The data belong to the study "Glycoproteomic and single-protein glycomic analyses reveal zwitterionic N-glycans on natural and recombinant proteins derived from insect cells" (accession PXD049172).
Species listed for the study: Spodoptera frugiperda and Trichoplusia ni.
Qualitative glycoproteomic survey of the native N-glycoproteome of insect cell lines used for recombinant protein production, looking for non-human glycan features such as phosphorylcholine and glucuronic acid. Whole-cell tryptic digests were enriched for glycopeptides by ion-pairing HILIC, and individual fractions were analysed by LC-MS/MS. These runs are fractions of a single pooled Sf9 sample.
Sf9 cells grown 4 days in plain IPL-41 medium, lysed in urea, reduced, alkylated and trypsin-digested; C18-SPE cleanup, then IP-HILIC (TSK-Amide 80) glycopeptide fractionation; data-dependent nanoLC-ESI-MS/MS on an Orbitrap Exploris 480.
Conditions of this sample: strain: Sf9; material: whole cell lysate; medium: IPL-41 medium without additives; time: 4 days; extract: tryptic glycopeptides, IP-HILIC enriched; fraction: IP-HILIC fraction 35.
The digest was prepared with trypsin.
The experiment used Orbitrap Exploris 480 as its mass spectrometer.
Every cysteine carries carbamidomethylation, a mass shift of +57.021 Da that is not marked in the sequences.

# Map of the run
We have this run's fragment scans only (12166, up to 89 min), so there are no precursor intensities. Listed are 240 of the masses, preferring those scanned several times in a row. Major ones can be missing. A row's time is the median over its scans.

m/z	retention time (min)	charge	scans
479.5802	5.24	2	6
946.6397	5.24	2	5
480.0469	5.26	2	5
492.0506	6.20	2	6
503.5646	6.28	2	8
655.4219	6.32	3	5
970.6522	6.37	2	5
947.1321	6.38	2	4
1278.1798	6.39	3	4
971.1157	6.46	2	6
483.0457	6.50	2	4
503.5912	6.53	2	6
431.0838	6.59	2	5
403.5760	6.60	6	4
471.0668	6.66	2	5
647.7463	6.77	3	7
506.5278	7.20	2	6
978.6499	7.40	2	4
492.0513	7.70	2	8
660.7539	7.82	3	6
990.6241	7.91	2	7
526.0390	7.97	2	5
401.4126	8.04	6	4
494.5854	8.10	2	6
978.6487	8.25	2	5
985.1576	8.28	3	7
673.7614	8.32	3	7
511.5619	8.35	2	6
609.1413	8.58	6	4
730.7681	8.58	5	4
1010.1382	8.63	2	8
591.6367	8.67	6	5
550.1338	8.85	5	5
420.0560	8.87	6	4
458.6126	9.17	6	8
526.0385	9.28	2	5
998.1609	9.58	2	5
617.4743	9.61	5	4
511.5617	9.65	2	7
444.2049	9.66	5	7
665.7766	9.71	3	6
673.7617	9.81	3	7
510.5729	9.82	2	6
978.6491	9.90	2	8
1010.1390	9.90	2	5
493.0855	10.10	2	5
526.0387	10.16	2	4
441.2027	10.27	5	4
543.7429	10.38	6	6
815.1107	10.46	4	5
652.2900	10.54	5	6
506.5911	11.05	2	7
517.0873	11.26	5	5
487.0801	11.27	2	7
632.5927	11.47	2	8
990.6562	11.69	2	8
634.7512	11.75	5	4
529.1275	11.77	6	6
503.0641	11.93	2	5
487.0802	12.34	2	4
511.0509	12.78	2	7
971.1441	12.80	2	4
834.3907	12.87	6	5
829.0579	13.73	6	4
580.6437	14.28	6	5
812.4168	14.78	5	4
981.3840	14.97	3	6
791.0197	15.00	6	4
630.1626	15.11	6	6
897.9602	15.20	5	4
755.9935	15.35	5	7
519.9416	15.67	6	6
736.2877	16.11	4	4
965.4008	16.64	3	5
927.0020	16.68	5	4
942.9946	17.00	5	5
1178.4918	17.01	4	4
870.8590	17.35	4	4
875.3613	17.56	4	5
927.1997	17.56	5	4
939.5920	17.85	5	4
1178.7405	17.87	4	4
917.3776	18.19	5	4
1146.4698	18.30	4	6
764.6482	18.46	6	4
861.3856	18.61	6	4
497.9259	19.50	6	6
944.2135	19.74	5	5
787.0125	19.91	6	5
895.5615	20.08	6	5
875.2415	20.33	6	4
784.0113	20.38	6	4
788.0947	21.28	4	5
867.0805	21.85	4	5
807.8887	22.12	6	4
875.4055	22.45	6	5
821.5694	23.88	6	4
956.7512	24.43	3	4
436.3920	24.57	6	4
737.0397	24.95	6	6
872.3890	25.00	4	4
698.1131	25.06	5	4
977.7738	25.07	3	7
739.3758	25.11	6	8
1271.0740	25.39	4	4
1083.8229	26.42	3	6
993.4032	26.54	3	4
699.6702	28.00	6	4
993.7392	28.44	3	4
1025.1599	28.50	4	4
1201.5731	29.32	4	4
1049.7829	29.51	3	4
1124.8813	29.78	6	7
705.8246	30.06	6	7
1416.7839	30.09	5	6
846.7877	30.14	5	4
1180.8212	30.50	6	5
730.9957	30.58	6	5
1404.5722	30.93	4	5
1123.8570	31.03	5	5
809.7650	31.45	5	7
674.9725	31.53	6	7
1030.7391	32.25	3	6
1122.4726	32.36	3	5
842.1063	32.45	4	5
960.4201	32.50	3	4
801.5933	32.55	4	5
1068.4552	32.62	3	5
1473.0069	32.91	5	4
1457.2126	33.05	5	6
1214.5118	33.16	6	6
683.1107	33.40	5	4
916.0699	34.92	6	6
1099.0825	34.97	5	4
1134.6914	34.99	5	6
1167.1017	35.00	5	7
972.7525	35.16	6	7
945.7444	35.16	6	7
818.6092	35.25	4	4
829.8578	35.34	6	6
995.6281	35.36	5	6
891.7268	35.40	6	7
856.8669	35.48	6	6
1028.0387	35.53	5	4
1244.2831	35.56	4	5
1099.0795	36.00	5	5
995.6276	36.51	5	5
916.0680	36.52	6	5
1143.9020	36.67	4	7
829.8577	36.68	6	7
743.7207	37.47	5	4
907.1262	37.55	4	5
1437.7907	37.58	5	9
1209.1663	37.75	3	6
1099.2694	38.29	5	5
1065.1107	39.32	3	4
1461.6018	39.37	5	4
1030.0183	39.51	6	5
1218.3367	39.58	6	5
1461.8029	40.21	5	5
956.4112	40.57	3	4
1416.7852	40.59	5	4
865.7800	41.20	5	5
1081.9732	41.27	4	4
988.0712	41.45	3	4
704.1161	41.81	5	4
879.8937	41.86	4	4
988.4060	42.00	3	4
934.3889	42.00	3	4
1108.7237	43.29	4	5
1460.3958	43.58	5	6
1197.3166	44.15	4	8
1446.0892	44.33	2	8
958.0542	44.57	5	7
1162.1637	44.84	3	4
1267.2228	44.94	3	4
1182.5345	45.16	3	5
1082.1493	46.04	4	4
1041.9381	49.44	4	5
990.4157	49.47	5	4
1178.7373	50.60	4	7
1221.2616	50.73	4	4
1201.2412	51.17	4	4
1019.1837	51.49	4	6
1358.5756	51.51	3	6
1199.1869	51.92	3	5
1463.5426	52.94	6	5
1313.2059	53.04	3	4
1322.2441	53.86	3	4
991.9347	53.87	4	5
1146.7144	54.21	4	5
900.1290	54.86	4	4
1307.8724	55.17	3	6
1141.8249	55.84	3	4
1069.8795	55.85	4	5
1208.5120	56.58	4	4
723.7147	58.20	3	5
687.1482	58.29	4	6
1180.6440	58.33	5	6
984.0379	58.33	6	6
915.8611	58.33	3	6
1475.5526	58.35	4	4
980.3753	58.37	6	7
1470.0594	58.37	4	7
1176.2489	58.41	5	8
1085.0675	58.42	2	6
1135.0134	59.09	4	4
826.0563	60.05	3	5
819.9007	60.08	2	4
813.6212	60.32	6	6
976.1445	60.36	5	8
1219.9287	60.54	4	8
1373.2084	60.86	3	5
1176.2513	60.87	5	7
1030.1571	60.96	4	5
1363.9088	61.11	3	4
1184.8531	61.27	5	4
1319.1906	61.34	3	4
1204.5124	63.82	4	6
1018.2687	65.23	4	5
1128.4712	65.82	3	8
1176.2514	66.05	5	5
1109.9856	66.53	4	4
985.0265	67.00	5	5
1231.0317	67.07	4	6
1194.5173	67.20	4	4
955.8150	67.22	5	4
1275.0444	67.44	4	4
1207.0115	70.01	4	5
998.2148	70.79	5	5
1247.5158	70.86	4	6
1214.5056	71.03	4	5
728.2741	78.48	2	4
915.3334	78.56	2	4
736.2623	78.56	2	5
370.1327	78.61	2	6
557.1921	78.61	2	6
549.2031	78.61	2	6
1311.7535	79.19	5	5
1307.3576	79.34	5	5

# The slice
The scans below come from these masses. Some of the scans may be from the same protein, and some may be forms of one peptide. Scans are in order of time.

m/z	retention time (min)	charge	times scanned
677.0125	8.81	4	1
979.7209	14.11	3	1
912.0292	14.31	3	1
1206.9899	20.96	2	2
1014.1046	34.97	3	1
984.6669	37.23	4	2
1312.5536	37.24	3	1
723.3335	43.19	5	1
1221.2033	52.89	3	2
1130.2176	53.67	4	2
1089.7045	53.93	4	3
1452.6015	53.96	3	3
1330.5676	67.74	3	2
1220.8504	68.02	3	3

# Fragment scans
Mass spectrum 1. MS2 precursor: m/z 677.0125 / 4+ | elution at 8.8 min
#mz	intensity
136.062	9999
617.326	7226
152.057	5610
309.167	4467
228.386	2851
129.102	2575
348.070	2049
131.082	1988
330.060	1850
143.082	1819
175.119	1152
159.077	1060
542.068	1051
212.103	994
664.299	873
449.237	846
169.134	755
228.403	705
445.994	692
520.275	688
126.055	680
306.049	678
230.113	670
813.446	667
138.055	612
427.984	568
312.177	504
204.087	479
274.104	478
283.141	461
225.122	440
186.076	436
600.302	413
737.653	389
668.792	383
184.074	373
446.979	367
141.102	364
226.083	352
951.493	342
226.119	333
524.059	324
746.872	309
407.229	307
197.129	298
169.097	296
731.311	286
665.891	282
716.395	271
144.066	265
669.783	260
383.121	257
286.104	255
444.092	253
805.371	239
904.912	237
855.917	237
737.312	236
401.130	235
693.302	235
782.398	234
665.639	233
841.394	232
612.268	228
Candidate sequences: {"AASADS[Phospho]SEEANSTKES[Phospho]S[Phospho]PVPAHHR": "speculative, 15%", "AASADS[Phospho]SEEANS[Phospho]TKESS[Phospho]PVPAHHR": "speculative, 10%", "AASADSS[Phospho]EEANSTKES[Phospho]S[Phospho]PVPAHHR": "speculative, 10%", "AASADSS[Phospho]EEANS[Phospho]TKESS[Phospho]PVPAHHR": "speculative, 10%", "something unlisted": "tentative, 55%"}
The peaks do not settle the modification site.
Peak assignments, assuming the first:
143.08  b2
175.12  y1
212.10  b3-H2O
225.12  y3^2
230.11  b3
274.10  int(SAD)
283.14  b4-H2O
309.17  y5^2
312.18  y2
407.23  y7^2
449.24  y3
520.28  y4
600.30  y5-NH3
617.33  y5
716.40  y6
813.45  y7
904.91  y16-H3PO4^2

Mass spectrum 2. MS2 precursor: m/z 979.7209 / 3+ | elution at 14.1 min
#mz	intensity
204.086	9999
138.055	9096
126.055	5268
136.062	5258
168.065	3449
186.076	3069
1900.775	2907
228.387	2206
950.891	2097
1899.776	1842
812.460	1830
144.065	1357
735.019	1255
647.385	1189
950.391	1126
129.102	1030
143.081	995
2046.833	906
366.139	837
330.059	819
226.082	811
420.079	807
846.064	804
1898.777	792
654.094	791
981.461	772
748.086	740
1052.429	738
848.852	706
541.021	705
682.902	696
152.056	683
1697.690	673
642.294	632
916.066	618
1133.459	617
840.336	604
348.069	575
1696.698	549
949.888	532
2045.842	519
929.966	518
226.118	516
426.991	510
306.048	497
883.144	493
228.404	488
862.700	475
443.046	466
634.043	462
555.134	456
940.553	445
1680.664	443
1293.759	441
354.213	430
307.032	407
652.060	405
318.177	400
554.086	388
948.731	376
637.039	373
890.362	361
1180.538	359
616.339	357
Candidate sequences: unassigned

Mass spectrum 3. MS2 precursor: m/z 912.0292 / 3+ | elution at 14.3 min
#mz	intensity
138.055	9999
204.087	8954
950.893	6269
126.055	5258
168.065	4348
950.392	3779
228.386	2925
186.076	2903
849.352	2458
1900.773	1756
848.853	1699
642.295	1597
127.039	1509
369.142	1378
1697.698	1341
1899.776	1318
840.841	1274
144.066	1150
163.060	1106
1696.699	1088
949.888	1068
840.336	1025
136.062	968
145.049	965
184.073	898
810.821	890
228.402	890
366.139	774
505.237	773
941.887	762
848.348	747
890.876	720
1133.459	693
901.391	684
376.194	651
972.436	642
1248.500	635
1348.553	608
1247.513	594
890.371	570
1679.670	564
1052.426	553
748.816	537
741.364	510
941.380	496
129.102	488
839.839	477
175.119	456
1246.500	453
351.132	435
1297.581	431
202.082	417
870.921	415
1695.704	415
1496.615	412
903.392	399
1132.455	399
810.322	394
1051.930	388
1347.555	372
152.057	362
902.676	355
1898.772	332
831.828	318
Candidate sequences: {"SNFTNCACVHENSR, glycosylated (about 1038 Da of glycan, composition uncertain)": "good, 90%"}
Peak assignments:
138.06  HexNAc fragment
144.07  HexNAc fragment
168.07  HexNAc-2H2O
175.12  y1
184.07  b2-H2O
186.08  HexNAc-H2O
202.08  b2
204.09  HexNAc
366.14  HexHexNAc
376.19  y3
505.24  y4
642.30  y5
741.36  y6
848.35  Y0^2
901.39  y7
949.89  Y1^2
972.44  y8
1132.46  y9
1246.50  y10
1247.51  y10 iso1
1347.56  y11
1348.55  y11 iso1
1695.70  Y0
1898.77  Y1

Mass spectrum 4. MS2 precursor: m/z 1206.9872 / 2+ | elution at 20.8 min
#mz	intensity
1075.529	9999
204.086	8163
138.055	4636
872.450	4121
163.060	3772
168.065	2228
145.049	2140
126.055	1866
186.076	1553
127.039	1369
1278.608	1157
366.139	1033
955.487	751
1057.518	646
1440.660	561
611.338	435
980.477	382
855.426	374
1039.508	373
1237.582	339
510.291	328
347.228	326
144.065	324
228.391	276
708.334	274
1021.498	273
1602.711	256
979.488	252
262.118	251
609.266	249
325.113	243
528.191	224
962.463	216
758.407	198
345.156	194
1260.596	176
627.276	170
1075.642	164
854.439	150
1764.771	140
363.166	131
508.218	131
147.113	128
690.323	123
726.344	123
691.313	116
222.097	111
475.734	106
Candidate sequences: {"N[Glycan:HexNAc2Hex7]FTYTVK": "good, 90%"}
Peak assignments:
138.06  HexNAc fragment
144.07  HexNAc fragment
147.11  y1
168.07  HexNAc-2H2O
186.08  HexNAc-H2O
204.09  HexNAc
262.12  b2
345.16  b3-H2O
347.23  y3
363.17  b3
366.14  HexHexNAc
508.22  b4-H2O
510.29  y4
528.19  Hex2HexNAc
609.27  b5-H2O
611.34  y5
627.28  b5
708.33  b6-H2O
726.34  b6
758.41  y6
872.45  Y0
1075.53  Y1
1278.61  Y2
1440.66  Y3
1602.71  Y4
1764.77  Y5

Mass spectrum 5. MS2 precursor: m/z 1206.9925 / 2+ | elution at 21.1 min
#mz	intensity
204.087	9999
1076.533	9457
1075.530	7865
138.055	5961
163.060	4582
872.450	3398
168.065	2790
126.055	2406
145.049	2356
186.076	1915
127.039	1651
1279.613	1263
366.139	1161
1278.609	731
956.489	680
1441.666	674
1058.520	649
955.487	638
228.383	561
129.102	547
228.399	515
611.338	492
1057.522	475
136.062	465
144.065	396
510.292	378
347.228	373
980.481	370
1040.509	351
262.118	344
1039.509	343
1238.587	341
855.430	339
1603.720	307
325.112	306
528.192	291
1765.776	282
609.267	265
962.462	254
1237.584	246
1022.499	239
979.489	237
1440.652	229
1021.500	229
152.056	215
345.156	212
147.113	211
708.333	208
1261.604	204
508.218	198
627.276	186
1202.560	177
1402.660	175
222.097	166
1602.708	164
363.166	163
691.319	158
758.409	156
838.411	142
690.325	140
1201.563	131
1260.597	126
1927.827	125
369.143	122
Candidate sequences: {"N[Glycan:HexNAc2Hex7]FTYTVK": "good, 90%"}
Peak assignments:
129.10  y1-H2O
138.06  HexNAc fragment
144.07  HexNAc fragment
147.11  y1
168.07  HexNAc-2H2O
186.08  HexNAc-H2O
204.09  HexNAc
262.12  b2
345.16  b3-H2O
347.23  y3
363.17  b3
366.14  HexHexNAc
508.22  b4-H2O
510.29  y4
528.19  Hex2HexNAc
609.27  b5-H2O
611.34  y5
627.28  b5
708.33  b6-H2O
758.41  y6
872.45  Y0
1075.53  Y1
1076.53  Y1 iso1
1278.61  Y2
1440.65  Y3
1602.71  Y4
1603.72  Y4 iso1

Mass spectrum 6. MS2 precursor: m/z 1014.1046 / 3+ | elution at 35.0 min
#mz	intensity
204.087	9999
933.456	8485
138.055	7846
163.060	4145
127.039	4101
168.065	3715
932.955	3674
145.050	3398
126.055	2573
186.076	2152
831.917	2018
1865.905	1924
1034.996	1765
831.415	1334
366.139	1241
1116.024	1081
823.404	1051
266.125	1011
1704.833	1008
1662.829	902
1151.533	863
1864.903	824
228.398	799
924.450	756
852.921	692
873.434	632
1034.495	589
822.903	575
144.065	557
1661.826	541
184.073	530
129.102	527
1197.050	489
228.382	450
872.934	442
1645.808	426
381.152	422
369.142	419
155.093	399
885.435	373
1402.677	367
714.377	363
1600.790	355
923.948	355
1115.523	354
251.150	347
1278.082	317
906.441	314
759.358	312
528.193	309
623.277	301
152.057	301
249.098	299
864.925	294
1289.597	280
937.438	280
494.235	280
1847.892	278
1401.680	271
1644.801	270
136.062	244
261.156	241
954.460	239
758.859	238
Candidate sequences: {"HQDLENSIVDHLN[Glycan:HexNAc2Hex6]K": "good, 90%"}
Peak assignments:
129.10  y1-H2O
138.06  HexNAc fragment
144.07  HexNAc fragment
168.07  HexNAc-2H2O
186.08  HexNAc-H2O
204.09  HexNAc
249.10  b2-NH3
251.15  int(HL)
261.16  y2
266.13  b2
366.14  HexHexNAc
381.15  b3
494.24  b4
528.19  Hex2HexNAc
623.28  b5
831.42  Y0^2
831.92  Y0^2 iso1
932.96  Y1^2
937.44  b8
1034.50  Y2^2
1115.52  Y3^2
1151.53  b10
1401.68  b12
1402.68  b12 iso1
1661.83  Y0
1662.83  Y0 iso1
1864.90  Y1

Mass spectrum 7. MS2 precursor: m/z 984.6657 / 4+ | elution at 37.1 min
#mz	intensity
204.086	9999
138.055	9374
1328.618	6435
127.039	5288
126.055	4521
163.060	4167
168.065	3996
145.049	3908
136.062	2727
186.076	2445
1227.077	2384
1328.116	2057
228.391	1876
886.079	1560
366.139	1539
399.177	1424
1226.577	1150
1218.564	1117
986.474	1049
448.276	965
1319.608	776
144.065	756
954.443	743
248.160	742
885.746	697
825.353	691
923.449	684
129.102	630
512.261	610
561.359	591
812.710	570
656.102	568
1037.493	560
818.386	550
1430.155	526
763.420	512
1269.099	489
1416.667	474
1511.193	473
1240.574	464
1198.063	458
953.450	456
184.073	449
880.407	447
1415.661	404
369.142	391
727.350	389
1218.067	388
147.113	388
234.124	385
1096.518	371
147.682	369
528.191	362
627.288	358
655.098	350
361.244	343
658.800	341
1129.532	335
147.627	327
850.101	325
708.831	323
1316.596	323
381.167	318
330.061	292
Candidate sequences: no reliable match

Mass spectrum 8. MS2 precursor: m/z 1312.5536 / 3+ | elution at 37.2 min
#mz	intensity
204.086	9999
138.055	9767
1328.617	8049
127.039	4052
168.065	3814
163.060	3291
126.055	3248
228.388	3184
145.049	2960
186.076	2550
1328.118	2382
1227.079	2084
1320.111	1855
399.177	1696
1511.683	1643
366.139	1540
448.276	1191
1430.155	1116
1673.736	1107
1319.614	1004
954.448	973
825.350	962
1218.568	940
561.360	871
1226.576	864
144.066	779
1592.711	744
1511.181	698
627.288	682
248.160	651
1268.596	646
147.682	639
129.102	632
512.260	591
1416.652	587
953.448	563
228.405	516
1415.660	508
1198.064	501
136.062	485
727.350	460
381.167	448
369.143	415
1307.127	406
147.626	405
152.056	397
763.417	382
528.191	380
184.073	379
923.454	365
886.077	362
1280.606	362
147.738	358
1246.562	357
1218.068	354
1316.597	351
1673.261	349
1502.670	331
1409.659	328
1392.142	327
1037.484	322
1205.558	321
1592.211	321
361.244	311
Candidate sequences: no reliable match

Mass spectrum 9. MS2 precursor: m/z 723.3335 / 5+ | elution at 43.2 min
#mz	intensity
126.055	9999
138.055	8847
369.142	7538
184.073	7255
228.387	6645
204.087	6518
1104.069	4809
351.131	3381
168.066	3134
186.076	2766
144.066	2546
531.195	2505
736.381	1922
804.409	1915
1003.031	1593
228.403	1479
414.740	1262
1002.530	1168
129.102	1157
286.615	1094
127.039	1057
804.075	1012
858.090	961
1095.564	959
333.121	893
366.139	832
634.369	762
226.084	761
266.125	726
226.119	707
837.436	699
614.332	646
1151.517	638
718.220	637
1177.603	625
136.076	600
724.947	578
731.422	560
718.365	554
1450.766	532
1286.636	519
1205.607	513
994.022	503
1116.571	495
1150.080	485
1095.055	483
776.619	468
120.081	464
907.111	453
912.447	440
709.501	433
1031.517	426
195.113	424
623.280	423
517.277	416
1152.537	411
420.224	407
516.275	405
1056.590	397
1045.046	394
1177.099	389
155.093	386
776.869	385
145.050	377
Candidate sequences: {"HQDLENSIVDHLN[Glycan:HexNAc4Hex4Fuc1]KTIK as its M+2 isotope": "good, 90%"}
Peak assignments:
129.10  y1-H2O
138.06  HexNAc fragment
144.07  HexNAc fragment
168.07  HexNAc-2H2O
186.08  HexNAc-H2O
204.09  HexNAc
266.13  b2
366.14  HexHexNAc
623.28  b5
634.37  y11^2
736.38  Y1^3
804.08  Y2^3
804.41  Y2^3 iso1
858.09  Y3^3
1002.53  Y0^2
1003.03  Y0^2 iso1
1104.07  Y1^2
1151.52  b10
1177.10  Y1+Fuc^2
1177.60  Y1+Fuc^2 iso1
1205.61  Y2^2
1286.64  Y3^2

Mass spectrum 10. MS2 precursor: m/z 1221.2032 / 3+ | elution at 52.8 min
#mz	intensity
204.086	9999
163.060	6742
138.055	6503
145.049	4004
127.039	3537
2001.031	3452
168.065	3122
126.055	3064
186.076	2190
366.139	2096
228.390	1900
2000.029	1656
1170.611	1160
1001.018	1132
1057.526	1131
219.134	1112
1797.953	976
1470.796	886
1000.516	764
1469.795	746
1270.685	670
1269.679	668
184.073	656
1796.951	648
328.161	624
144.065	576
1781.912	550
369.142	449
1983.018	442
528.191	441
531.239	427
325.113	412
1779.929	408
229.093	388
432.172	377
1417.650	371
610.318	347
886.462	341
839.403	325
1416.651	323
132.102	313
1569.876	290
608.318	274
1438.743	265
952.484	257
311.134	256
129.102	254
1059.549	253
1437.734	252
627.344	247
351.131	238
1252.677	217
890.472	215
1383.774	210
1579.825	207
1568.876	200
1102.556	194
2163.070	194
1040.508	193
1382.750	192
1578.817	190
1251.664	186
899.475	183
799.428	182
Candidate sequences: no peptide assigned

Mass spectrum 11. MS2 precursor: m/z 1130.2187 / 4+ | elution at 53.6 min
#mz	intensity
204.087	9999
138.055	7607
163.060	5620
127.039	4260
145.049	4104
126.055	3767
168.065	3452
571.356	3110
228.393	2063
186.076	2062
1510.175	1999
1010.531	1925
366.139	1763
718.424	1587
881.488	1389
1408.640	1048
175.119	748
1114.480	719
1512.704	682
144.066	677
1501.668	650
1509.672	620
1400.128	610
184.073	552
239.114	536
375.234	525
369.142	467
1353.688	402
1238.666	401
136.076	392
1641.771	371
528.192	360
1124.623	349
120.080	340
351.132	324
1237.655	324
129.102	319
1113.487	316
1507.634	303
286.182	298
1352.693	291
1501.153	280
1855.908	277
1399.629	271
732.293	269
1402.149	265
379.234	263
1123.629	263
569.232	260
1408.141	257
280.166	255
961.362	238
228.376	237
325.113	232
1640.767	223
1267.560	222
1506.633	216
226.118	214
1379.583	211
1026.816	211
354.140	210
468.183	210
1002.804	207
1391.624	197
Candidate sequences: {"THDNTYN[Glycan:HexNAc2Hex8]DTLQCDNIEYFPVTVR": "good, 90%"}
Peak assignments:
120.08  F immonium
136.08  Y immonium
138.06  HexNAc fragment
144.07  HexNAc fragment
168.07  HexNAc-2H2O
175.12  y1
186.08  HexNAc-H2O
204.09  HexNAc
239.11  b2
286.18  y5^2
354.14  b3
366.14  HexHexNAc
375.23  y3
468.18  b4
528.19  Hex2HexNAc
569.23  b5
571.36  y5
718.42  y6
732.29  b6
881.49  y7
961.36  b8
1010.53  y8
1237.66  y10
1238.67  y10 iso1
1352.69  y11
1353.69  y11 iso1
1408.14  Y0^2
1509.67  Y1^2
1510.18  Y1^2 iso1
1512.70  y12
1640.77  y13
1641.77  y13 iso1

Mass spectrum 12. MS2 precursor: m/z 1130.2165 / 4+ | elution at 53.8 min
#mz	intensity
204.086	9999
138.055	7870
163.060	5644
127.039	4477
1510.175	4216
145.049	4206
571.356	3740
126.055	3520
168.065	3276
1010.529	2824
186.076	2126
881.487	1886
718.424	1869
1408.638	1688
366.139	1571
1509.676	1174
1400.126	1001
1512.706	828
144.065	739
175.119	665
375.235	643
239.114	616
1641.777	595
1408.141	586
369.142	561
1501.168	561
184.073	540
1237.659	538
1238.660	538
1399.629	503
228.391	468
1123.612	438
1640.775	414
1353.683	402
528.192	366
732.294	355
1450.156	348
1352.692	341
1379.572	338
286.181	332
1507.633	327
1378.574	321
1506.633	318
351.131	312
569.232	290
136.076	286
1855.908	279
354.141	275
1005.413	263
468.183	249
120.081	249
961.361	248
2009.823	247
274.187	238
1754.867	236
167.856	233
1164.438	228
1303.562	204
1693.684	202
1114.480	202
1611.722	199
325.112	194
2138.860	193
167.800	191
Candidate sequences: {"THDNTYN[Glycan:HexNAc2Hex8]DTLQCDNIEYFPVTVR": "good, 90%"}
Peak assignments:
120.08  F immonium
136.08  Y immonium
138.06  HexNAc fragment
144.07  HexNAc fragment
168.07  HexNAc-2H2O
175.12  y1
186.08  HexNAc-H2O
204.09  HexNAc
239.11  b2
274.19  y2
286.18  y5^2
354.14  b3
366.14  HexHexNAc
375.24  y3
468.18  b4
528.19  Hex2HexNAc
569.23  b5
571.36  y5
718.42  y6
732.29  b6
881.49  y7
961.36  b8
1010.53  y8
1123.61  y9
1237.66  y10
1238.66  y10 iso1
1303.56  b11
1352.69  y11
1408.14  Y0^2
1408.64  Y0^2 iso1
1509.68  Y1^2
1512.71  y12
1640.78  y13
1641.78  y13 iso1

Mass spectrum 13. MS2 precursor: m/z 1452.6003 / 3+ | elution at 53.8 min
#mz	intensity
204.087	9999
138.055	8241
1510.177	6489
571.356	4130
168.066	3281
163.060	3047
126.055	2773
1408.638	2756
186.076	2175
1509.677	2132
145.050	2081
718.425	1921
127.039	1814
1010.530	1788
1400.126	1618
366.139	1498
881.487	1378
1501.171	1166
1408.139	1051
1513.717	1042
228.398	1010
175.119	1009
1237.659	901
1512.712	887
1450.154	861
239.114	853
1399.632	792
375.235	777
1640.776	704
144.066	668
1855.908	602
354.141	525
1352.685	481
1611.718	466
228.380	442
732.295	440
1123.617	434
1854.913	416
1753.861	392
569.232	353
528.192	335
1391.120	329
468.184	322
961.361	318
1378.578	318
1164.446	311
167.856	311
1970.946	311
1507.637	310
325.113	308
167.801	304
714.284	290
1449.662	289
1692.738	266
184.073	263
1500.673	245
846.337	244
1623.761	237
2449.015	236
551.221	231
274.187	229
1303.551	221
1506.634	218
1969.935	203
Candidate sequences: {"THDNTYN[Glycan:HexNAc2Hex7]DTLQCDNIEYFPVTVR": "good, 90%"}
Peak assignments:
138.06  HexNAc fragment
144.07  HexNAc fragment
168.07  HexNAc-2H2O
175.12  y1
186.08  HexNAc-H2O
204.09  HexNAc
239.11  b2
274.19  y2
354.14  b3
366.14  HexHexNAc
375.24  y3
468.18  b4
528.19  Hex2HexNAc
551.22  b5-H2O
569.23  b5
571.36  y5
714.28  b6-H2O
718.43  y6
732.30  b6
846.34  b7
881.49  y7
961.36  b8
1010.53  y8
1123.62  y9
1237.66  y10
1303.55  b11
1352.69  y11
1408.14  Y0^2
1408.64  Y0^2 iso1
1509.68  Y1^2
1510.18  Y1^2 iso1
1512.71  y12
1513.72  y12 iso1
1623.76  y13-NH3
1640.78  y13
1753.86  y14
1854.91  y15
1855.91  y15 iso1
1969.94  y16
1970.95  y16 iso1

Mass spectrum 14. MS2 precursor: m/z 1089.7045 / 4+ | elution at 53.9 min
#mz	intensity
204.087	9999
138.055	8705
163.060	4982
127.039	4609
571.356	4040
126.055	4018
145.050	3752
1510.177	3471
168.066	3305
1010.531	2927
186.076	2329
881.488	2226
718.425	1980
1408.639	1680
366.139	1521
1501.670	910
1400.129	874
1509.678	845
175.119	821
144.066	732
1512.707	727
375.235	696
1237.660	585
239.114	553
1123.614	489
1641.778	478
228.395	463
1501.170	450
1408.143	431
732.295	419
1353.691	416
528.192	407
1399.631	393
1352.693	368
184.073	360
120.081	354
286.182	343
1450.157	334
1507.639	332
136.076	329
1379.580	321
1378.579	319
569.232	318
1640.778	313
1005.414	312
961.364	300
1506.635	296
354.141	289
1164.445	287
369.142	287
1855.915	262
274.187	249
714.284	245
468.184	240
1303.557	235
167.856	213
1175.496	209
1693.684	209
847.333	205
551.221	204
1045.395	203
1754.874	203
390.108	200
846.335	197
Candidate sequences: {"THDNTYN[Glycan:HexNAc2Hex7]DTLQCDNIEYFPVTVR": "good, 90%"}
Peak assignments:
120.08  F immonium
136.08  Y immonium
138.06  HexNAc fragment
144.07  HexNAc fragment
168.07  HexNAc-2H2O
175.12  y1
186.08  HexNAc-H2O
204.09  HexNAc
239.11  b2
274.19  y2
286.18  y5^2
354.14  b3
366.14  HexHexNAc
375.24  y3
390.11  int(CDN)
468.18  b4
528.19  Hex2HexNAc
551.22  b5-H2O
569.23  b5
571.36  y5
714.28  b6-H2O
718.43  y6
732.30  b6
846.34  b7
847.33  b7 iso1
881.49  y7
961.36  b8
1010.53  y8
1045.40  b9-NH3
1123.61  y9
1175.50  b10
1237.66  y10
1303.56  b11
1352.69  y11
1353.69  y11 iso1
1408.14  Y0^2
1509.68  Y1^2
1512.71  y12
1640.78  y13
1641.78  y13 iso1

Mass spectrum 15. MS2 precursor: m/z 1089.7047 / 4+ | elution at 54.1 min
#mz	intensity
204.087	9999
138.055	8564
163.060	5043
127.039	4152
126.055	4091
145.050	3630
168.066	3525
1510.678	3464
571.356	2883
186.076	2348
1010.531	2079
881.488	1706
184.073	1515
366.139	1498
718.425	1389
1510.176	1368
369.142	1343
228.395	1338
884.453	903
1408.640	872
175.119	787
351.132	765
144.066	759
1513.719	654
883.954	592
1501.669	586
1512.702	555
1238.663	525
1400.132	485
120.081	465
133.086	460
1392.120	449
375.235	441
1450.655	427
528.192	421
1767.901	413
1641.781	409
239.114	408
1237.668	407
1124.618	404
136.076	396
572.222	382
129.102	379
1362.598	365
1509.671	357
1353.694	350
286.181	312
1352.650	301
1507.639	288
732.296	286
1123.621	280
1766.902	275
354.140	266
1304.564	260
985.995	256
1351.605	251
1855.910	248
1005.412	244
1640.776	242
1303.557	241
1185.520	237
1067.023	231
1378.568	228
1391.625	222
Candidate sequences: no reliable match

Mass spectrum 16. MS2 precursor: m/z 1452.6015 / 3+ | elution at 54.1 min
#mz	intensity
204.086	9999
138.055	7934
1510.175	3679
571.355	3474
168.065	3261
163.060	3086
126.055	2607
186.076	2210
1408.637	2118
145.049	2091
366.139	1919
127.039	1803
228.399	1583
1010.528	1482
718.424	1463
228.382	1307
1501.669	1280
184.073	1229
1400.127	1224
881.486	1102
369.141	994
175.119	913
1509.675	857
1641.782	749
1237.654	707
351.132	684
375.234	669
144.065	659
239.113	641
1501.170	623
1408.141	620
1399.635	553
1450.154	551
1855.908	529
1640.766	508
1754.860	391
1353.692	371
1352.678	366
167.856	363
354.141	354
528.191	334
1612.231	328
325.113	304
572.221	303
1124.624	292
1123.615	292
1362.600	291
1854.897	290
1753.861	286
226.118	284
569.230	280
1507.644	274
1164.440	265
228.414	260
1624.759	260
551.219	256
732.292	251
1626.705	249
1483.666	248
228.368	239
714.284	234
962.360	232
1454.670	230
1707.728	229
Candidate sequences: {"THDNTYN[Glycan:HexNAc2Hex7]DTLQCDNIEYFPVTVR": "good, 90%"}
Peak assignments:
138.06  HexNAc fragment
144.07  HexNAc fragment
168.07  HexNAc-2H2O
175.12  y1
186.08  HexNAc-H2O
204.09  HexNAc
239.11  b2
354.14  b3
366.14  HexHexNAc
375.23  y3
528.19  Hex2HexNAc
551.22  b5-H2O
569.23  b5
571.36  y5
714.28  b6-H2O
718.42  y6
732.29  b6
881.49  y7
1010.53  y8
1123.62  y9
1124.62  y9 iso1
1237.65  y10
1352.68  y11
1353.69  y11 iso1
1408.14  Y0^2
1509.68  Y1^2
1640.77  y13
1641.78  y13 iso1
1753.86  y14
1754.86  y14 iso1
1854.90  y15
1855.91  y15 iso1

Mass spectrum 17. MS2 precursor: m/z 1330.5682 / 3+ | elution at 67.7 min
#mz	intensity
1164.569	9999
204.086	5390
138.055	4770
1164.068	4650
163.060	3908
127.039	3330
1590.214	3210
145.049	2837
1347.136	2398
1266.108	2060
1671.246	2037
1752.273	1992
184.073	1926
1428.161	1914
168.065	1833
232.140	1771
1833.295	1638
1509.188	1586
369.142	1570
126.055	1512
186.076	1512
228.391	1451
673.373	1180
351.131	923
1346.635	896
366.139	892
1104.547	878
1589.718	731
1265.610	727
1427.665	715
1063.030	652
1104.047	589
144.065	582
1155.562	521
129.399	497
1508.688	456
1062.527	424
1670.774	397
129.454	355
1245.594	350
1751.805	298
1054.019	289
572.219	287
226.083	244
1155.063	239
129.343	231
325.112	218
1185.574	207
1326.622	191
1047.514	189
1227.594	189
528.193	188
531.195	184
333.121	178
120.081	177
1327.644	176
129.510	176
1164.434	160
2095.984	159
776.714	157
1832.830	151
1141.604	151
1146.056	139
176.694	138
Candidate sequences: unassigned

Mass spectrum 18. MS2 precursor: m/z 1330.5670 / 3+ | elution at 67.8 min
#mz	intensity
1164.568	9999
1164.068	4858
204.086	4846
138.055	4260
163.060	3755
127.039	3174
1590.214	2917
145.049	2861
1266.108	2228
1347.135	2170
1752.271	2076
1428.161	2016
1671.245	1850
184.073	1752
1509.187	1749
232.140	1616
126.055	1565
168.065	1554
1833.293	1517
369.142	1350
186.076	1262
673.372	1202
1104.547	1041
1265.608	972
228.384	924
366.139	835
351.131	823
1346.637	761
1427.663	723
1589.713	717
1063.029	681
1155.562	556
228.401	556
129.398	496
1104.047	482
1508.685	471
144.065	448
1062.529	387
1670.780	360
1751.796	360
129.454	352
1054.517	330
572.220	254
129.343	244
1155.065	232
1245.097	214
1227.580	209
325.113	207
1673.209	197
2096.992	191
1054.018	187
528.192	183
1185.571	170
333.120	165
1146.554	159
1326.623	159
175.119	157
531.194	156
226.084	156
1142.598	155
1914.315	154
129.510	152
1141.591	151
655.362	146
Candidate sequences: no peptide assigned

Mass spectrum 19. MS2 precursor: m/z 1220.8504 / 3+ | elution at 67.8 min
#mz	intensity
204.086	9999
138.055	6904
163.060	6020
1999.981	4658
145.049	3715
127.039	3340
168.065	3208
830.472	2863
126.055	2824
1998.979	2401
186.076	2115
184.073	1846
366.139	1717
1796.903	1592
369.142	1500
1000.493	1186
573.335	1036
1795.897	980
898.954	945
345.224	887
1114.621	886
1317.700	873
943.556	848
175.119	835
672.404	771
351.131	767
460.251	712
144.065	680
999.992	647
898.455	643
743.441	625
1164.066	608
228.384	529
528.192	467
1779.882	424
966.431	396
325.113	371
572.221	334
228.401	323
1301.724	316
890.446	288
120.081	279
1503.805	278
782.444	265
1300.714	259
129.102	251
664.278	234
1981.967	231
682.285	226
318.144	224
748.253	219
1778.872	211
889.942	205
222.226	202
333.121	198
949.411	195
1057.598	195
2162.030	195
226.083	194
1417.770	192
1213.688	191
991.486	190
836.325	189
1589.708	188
Candidate sequences: {"FSTCSVGN[Glycan:HexNAc2Hex9]ISAVLDAVR": "good, 90%"}
Peak assignments:
120.08  F immonium
138.06  HexNAc fragment
144.07  HexNAc fragment
168.07  HexNAc-2H2O
175.12  y1
186.08  HexNAc-H2O
204.09  HexNAc
318.14  b3-H2O
345.22  y3
366.14  HexHexNAc
460.25  y4
528.19  Hex2HexNAc
573.34  y5
664.28  b6-H2O
672.40  y6
682.29  b6
743.44  y7
830.47  y8
836.33  b8-NH3
898.46  Y0^2
898.95  Y0^2 iso1
943.56  y9
949.41  b9-NH3
966.43  b9
999.99  Y1^2
1000.49  Y1^2 iso1
1057.60  y10
1114.62  y11
1213.69  y12
1300.71  y13
1301.72  y13 iso1
1795.90  Y0
1796.90  Y0 iso1
1998.98  Y1
1999.98  Y1 iso1

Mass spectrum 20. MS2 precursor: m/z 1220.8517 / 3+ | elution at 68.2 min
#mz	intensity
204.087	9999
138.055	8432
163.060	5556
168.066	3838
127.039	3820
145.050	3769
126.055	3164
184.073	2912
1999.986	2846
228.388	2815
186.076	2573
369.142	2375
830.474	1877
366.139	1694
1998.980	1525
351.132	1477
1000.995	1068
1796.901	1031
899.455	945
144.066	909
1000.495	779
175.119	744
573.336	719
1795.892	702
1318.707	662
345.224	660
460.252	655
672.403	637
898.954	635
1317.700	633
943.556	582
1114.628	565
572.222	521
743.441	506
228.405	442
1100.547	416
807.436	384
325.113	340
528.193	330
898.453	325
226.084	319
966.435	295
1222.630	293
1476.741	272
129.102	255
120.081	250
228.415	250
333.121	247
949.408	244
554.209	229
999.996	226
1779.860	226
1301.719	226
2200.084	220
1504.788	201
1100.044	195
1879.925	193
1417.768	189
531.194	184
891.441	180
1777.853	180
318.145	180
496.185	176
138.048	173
Candidate sequences: {"FSTCSVGN[Glycan:HexNAc2Hex9]ISAVLDAVR": "good, 90%"}
Peak assignments:
120.08  F immonium
138.06  HexNAc fragment
144.07  HexNAc fragment
168.07  HexNAc-2H2O
175.12  y1
186.08  HexNAc-H2O
204.09  HexNAc
318.15  b3-H2O
345.22  y3
366.14  HexHexNAc
460.25  y4
496.19  b4
528.19  Hex2HexNAc
573.34  y5
672.40  y6
743.44  y7
830.47  y8
898.45  Y0^2
898.95  Y0^2 iso1
899.46  Y0^2 iso2
943.56  y9
949.41  b9-NH3
966.44  b9
1000.00  Y1^2
1114.63  y11
1795.89  Y0
1796.90  Y0 iso1
1998.98  Y1
1999.99  Y1 iso1

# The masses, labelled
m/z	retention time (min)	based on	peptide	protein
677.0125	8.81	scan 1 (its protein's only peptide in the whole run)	AASADS[Phospho]SEEANSTKES[Phospho]S[Phospho]PVPAHHR (only a guess)	LOW QUALITY PROTEIN: CLIP-associating protein (A0A9R0F4G4), if the peptide is right (rests on one peptide)
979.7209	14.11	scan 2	no label	-
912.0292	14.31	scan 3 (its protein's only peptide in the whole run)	SNFTNCACVHENSR with an N-glycan of about 1038 Da, composition not settled	SFRICE_000085 (A0A2H1X2V4) (rests on one peptide)
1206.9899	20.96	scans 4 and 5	N[Glycan:HexNAc2Hex7]FTYTVK	Vanin-like protein 2 isoform X2 (A0A9R0DD05)
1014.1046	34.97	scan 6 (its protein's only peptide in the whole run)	HQDLENSIVDHLN[Glycan:HexNAc2Hex6]K	Tetraspanin (A0A9R0D1M5) (rests on one peptide)
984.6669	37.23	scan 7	no label	-
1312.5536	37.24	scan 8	no label	-
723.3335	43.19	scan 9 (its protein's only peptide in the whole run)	HQDLENSIVDHLN[Glycan:HexNAc4Hex4Fuc1]KTIK as its M+2 isotope	Tetraspanin (A0A9R0D1M5) (rests on one peptide)
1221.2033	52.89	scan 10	no label	-
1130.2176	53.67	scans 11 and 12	THDNTYN[Glycan:HexNAc2Hex8]DTLQCDNIEYFPVTVR	Vanin-like protein 2 isoform X2 (A0A9R0DD05)
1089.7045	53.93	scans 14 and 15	THDNTYN[Glycan:HexNAc2Hex7]DTLQCDNIEYFPVTVR	Vanin-like protein 2 isoform X2 (A0A9R0DD05)
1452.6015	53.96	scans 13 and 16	THDNTYN[Glycan:HexNAc2Hex7]DTLQCDNIEYFPVTVR	Vanin-like protein 2 isoform X2 (A0A9R0DD05)
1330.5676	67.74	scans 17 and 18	no label	-
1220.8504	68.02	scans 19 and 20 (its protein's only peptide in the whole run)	FSTCSVGN[Glycan:HexNAc2Hex9]ISAVLDAVR	ADAM10 endopeptidase (A0A9R0EAJ6) (rests on one peptide)

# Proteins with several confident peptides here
- Scans 4, 5, 11, 12, 13, 14 and 16: 2 peptides of Vanin-like protein 2 isoform X2 (LOC118274957, A0A9R0DD05). These scans cover residues 416-438 and 448-454 of its 535 residues.
- Scans 6 and 9: 2 peptides of Tetraspanin (LOC118267210, A0A9R0D1M5). These scans cover residues 109-125 of its 240 residues.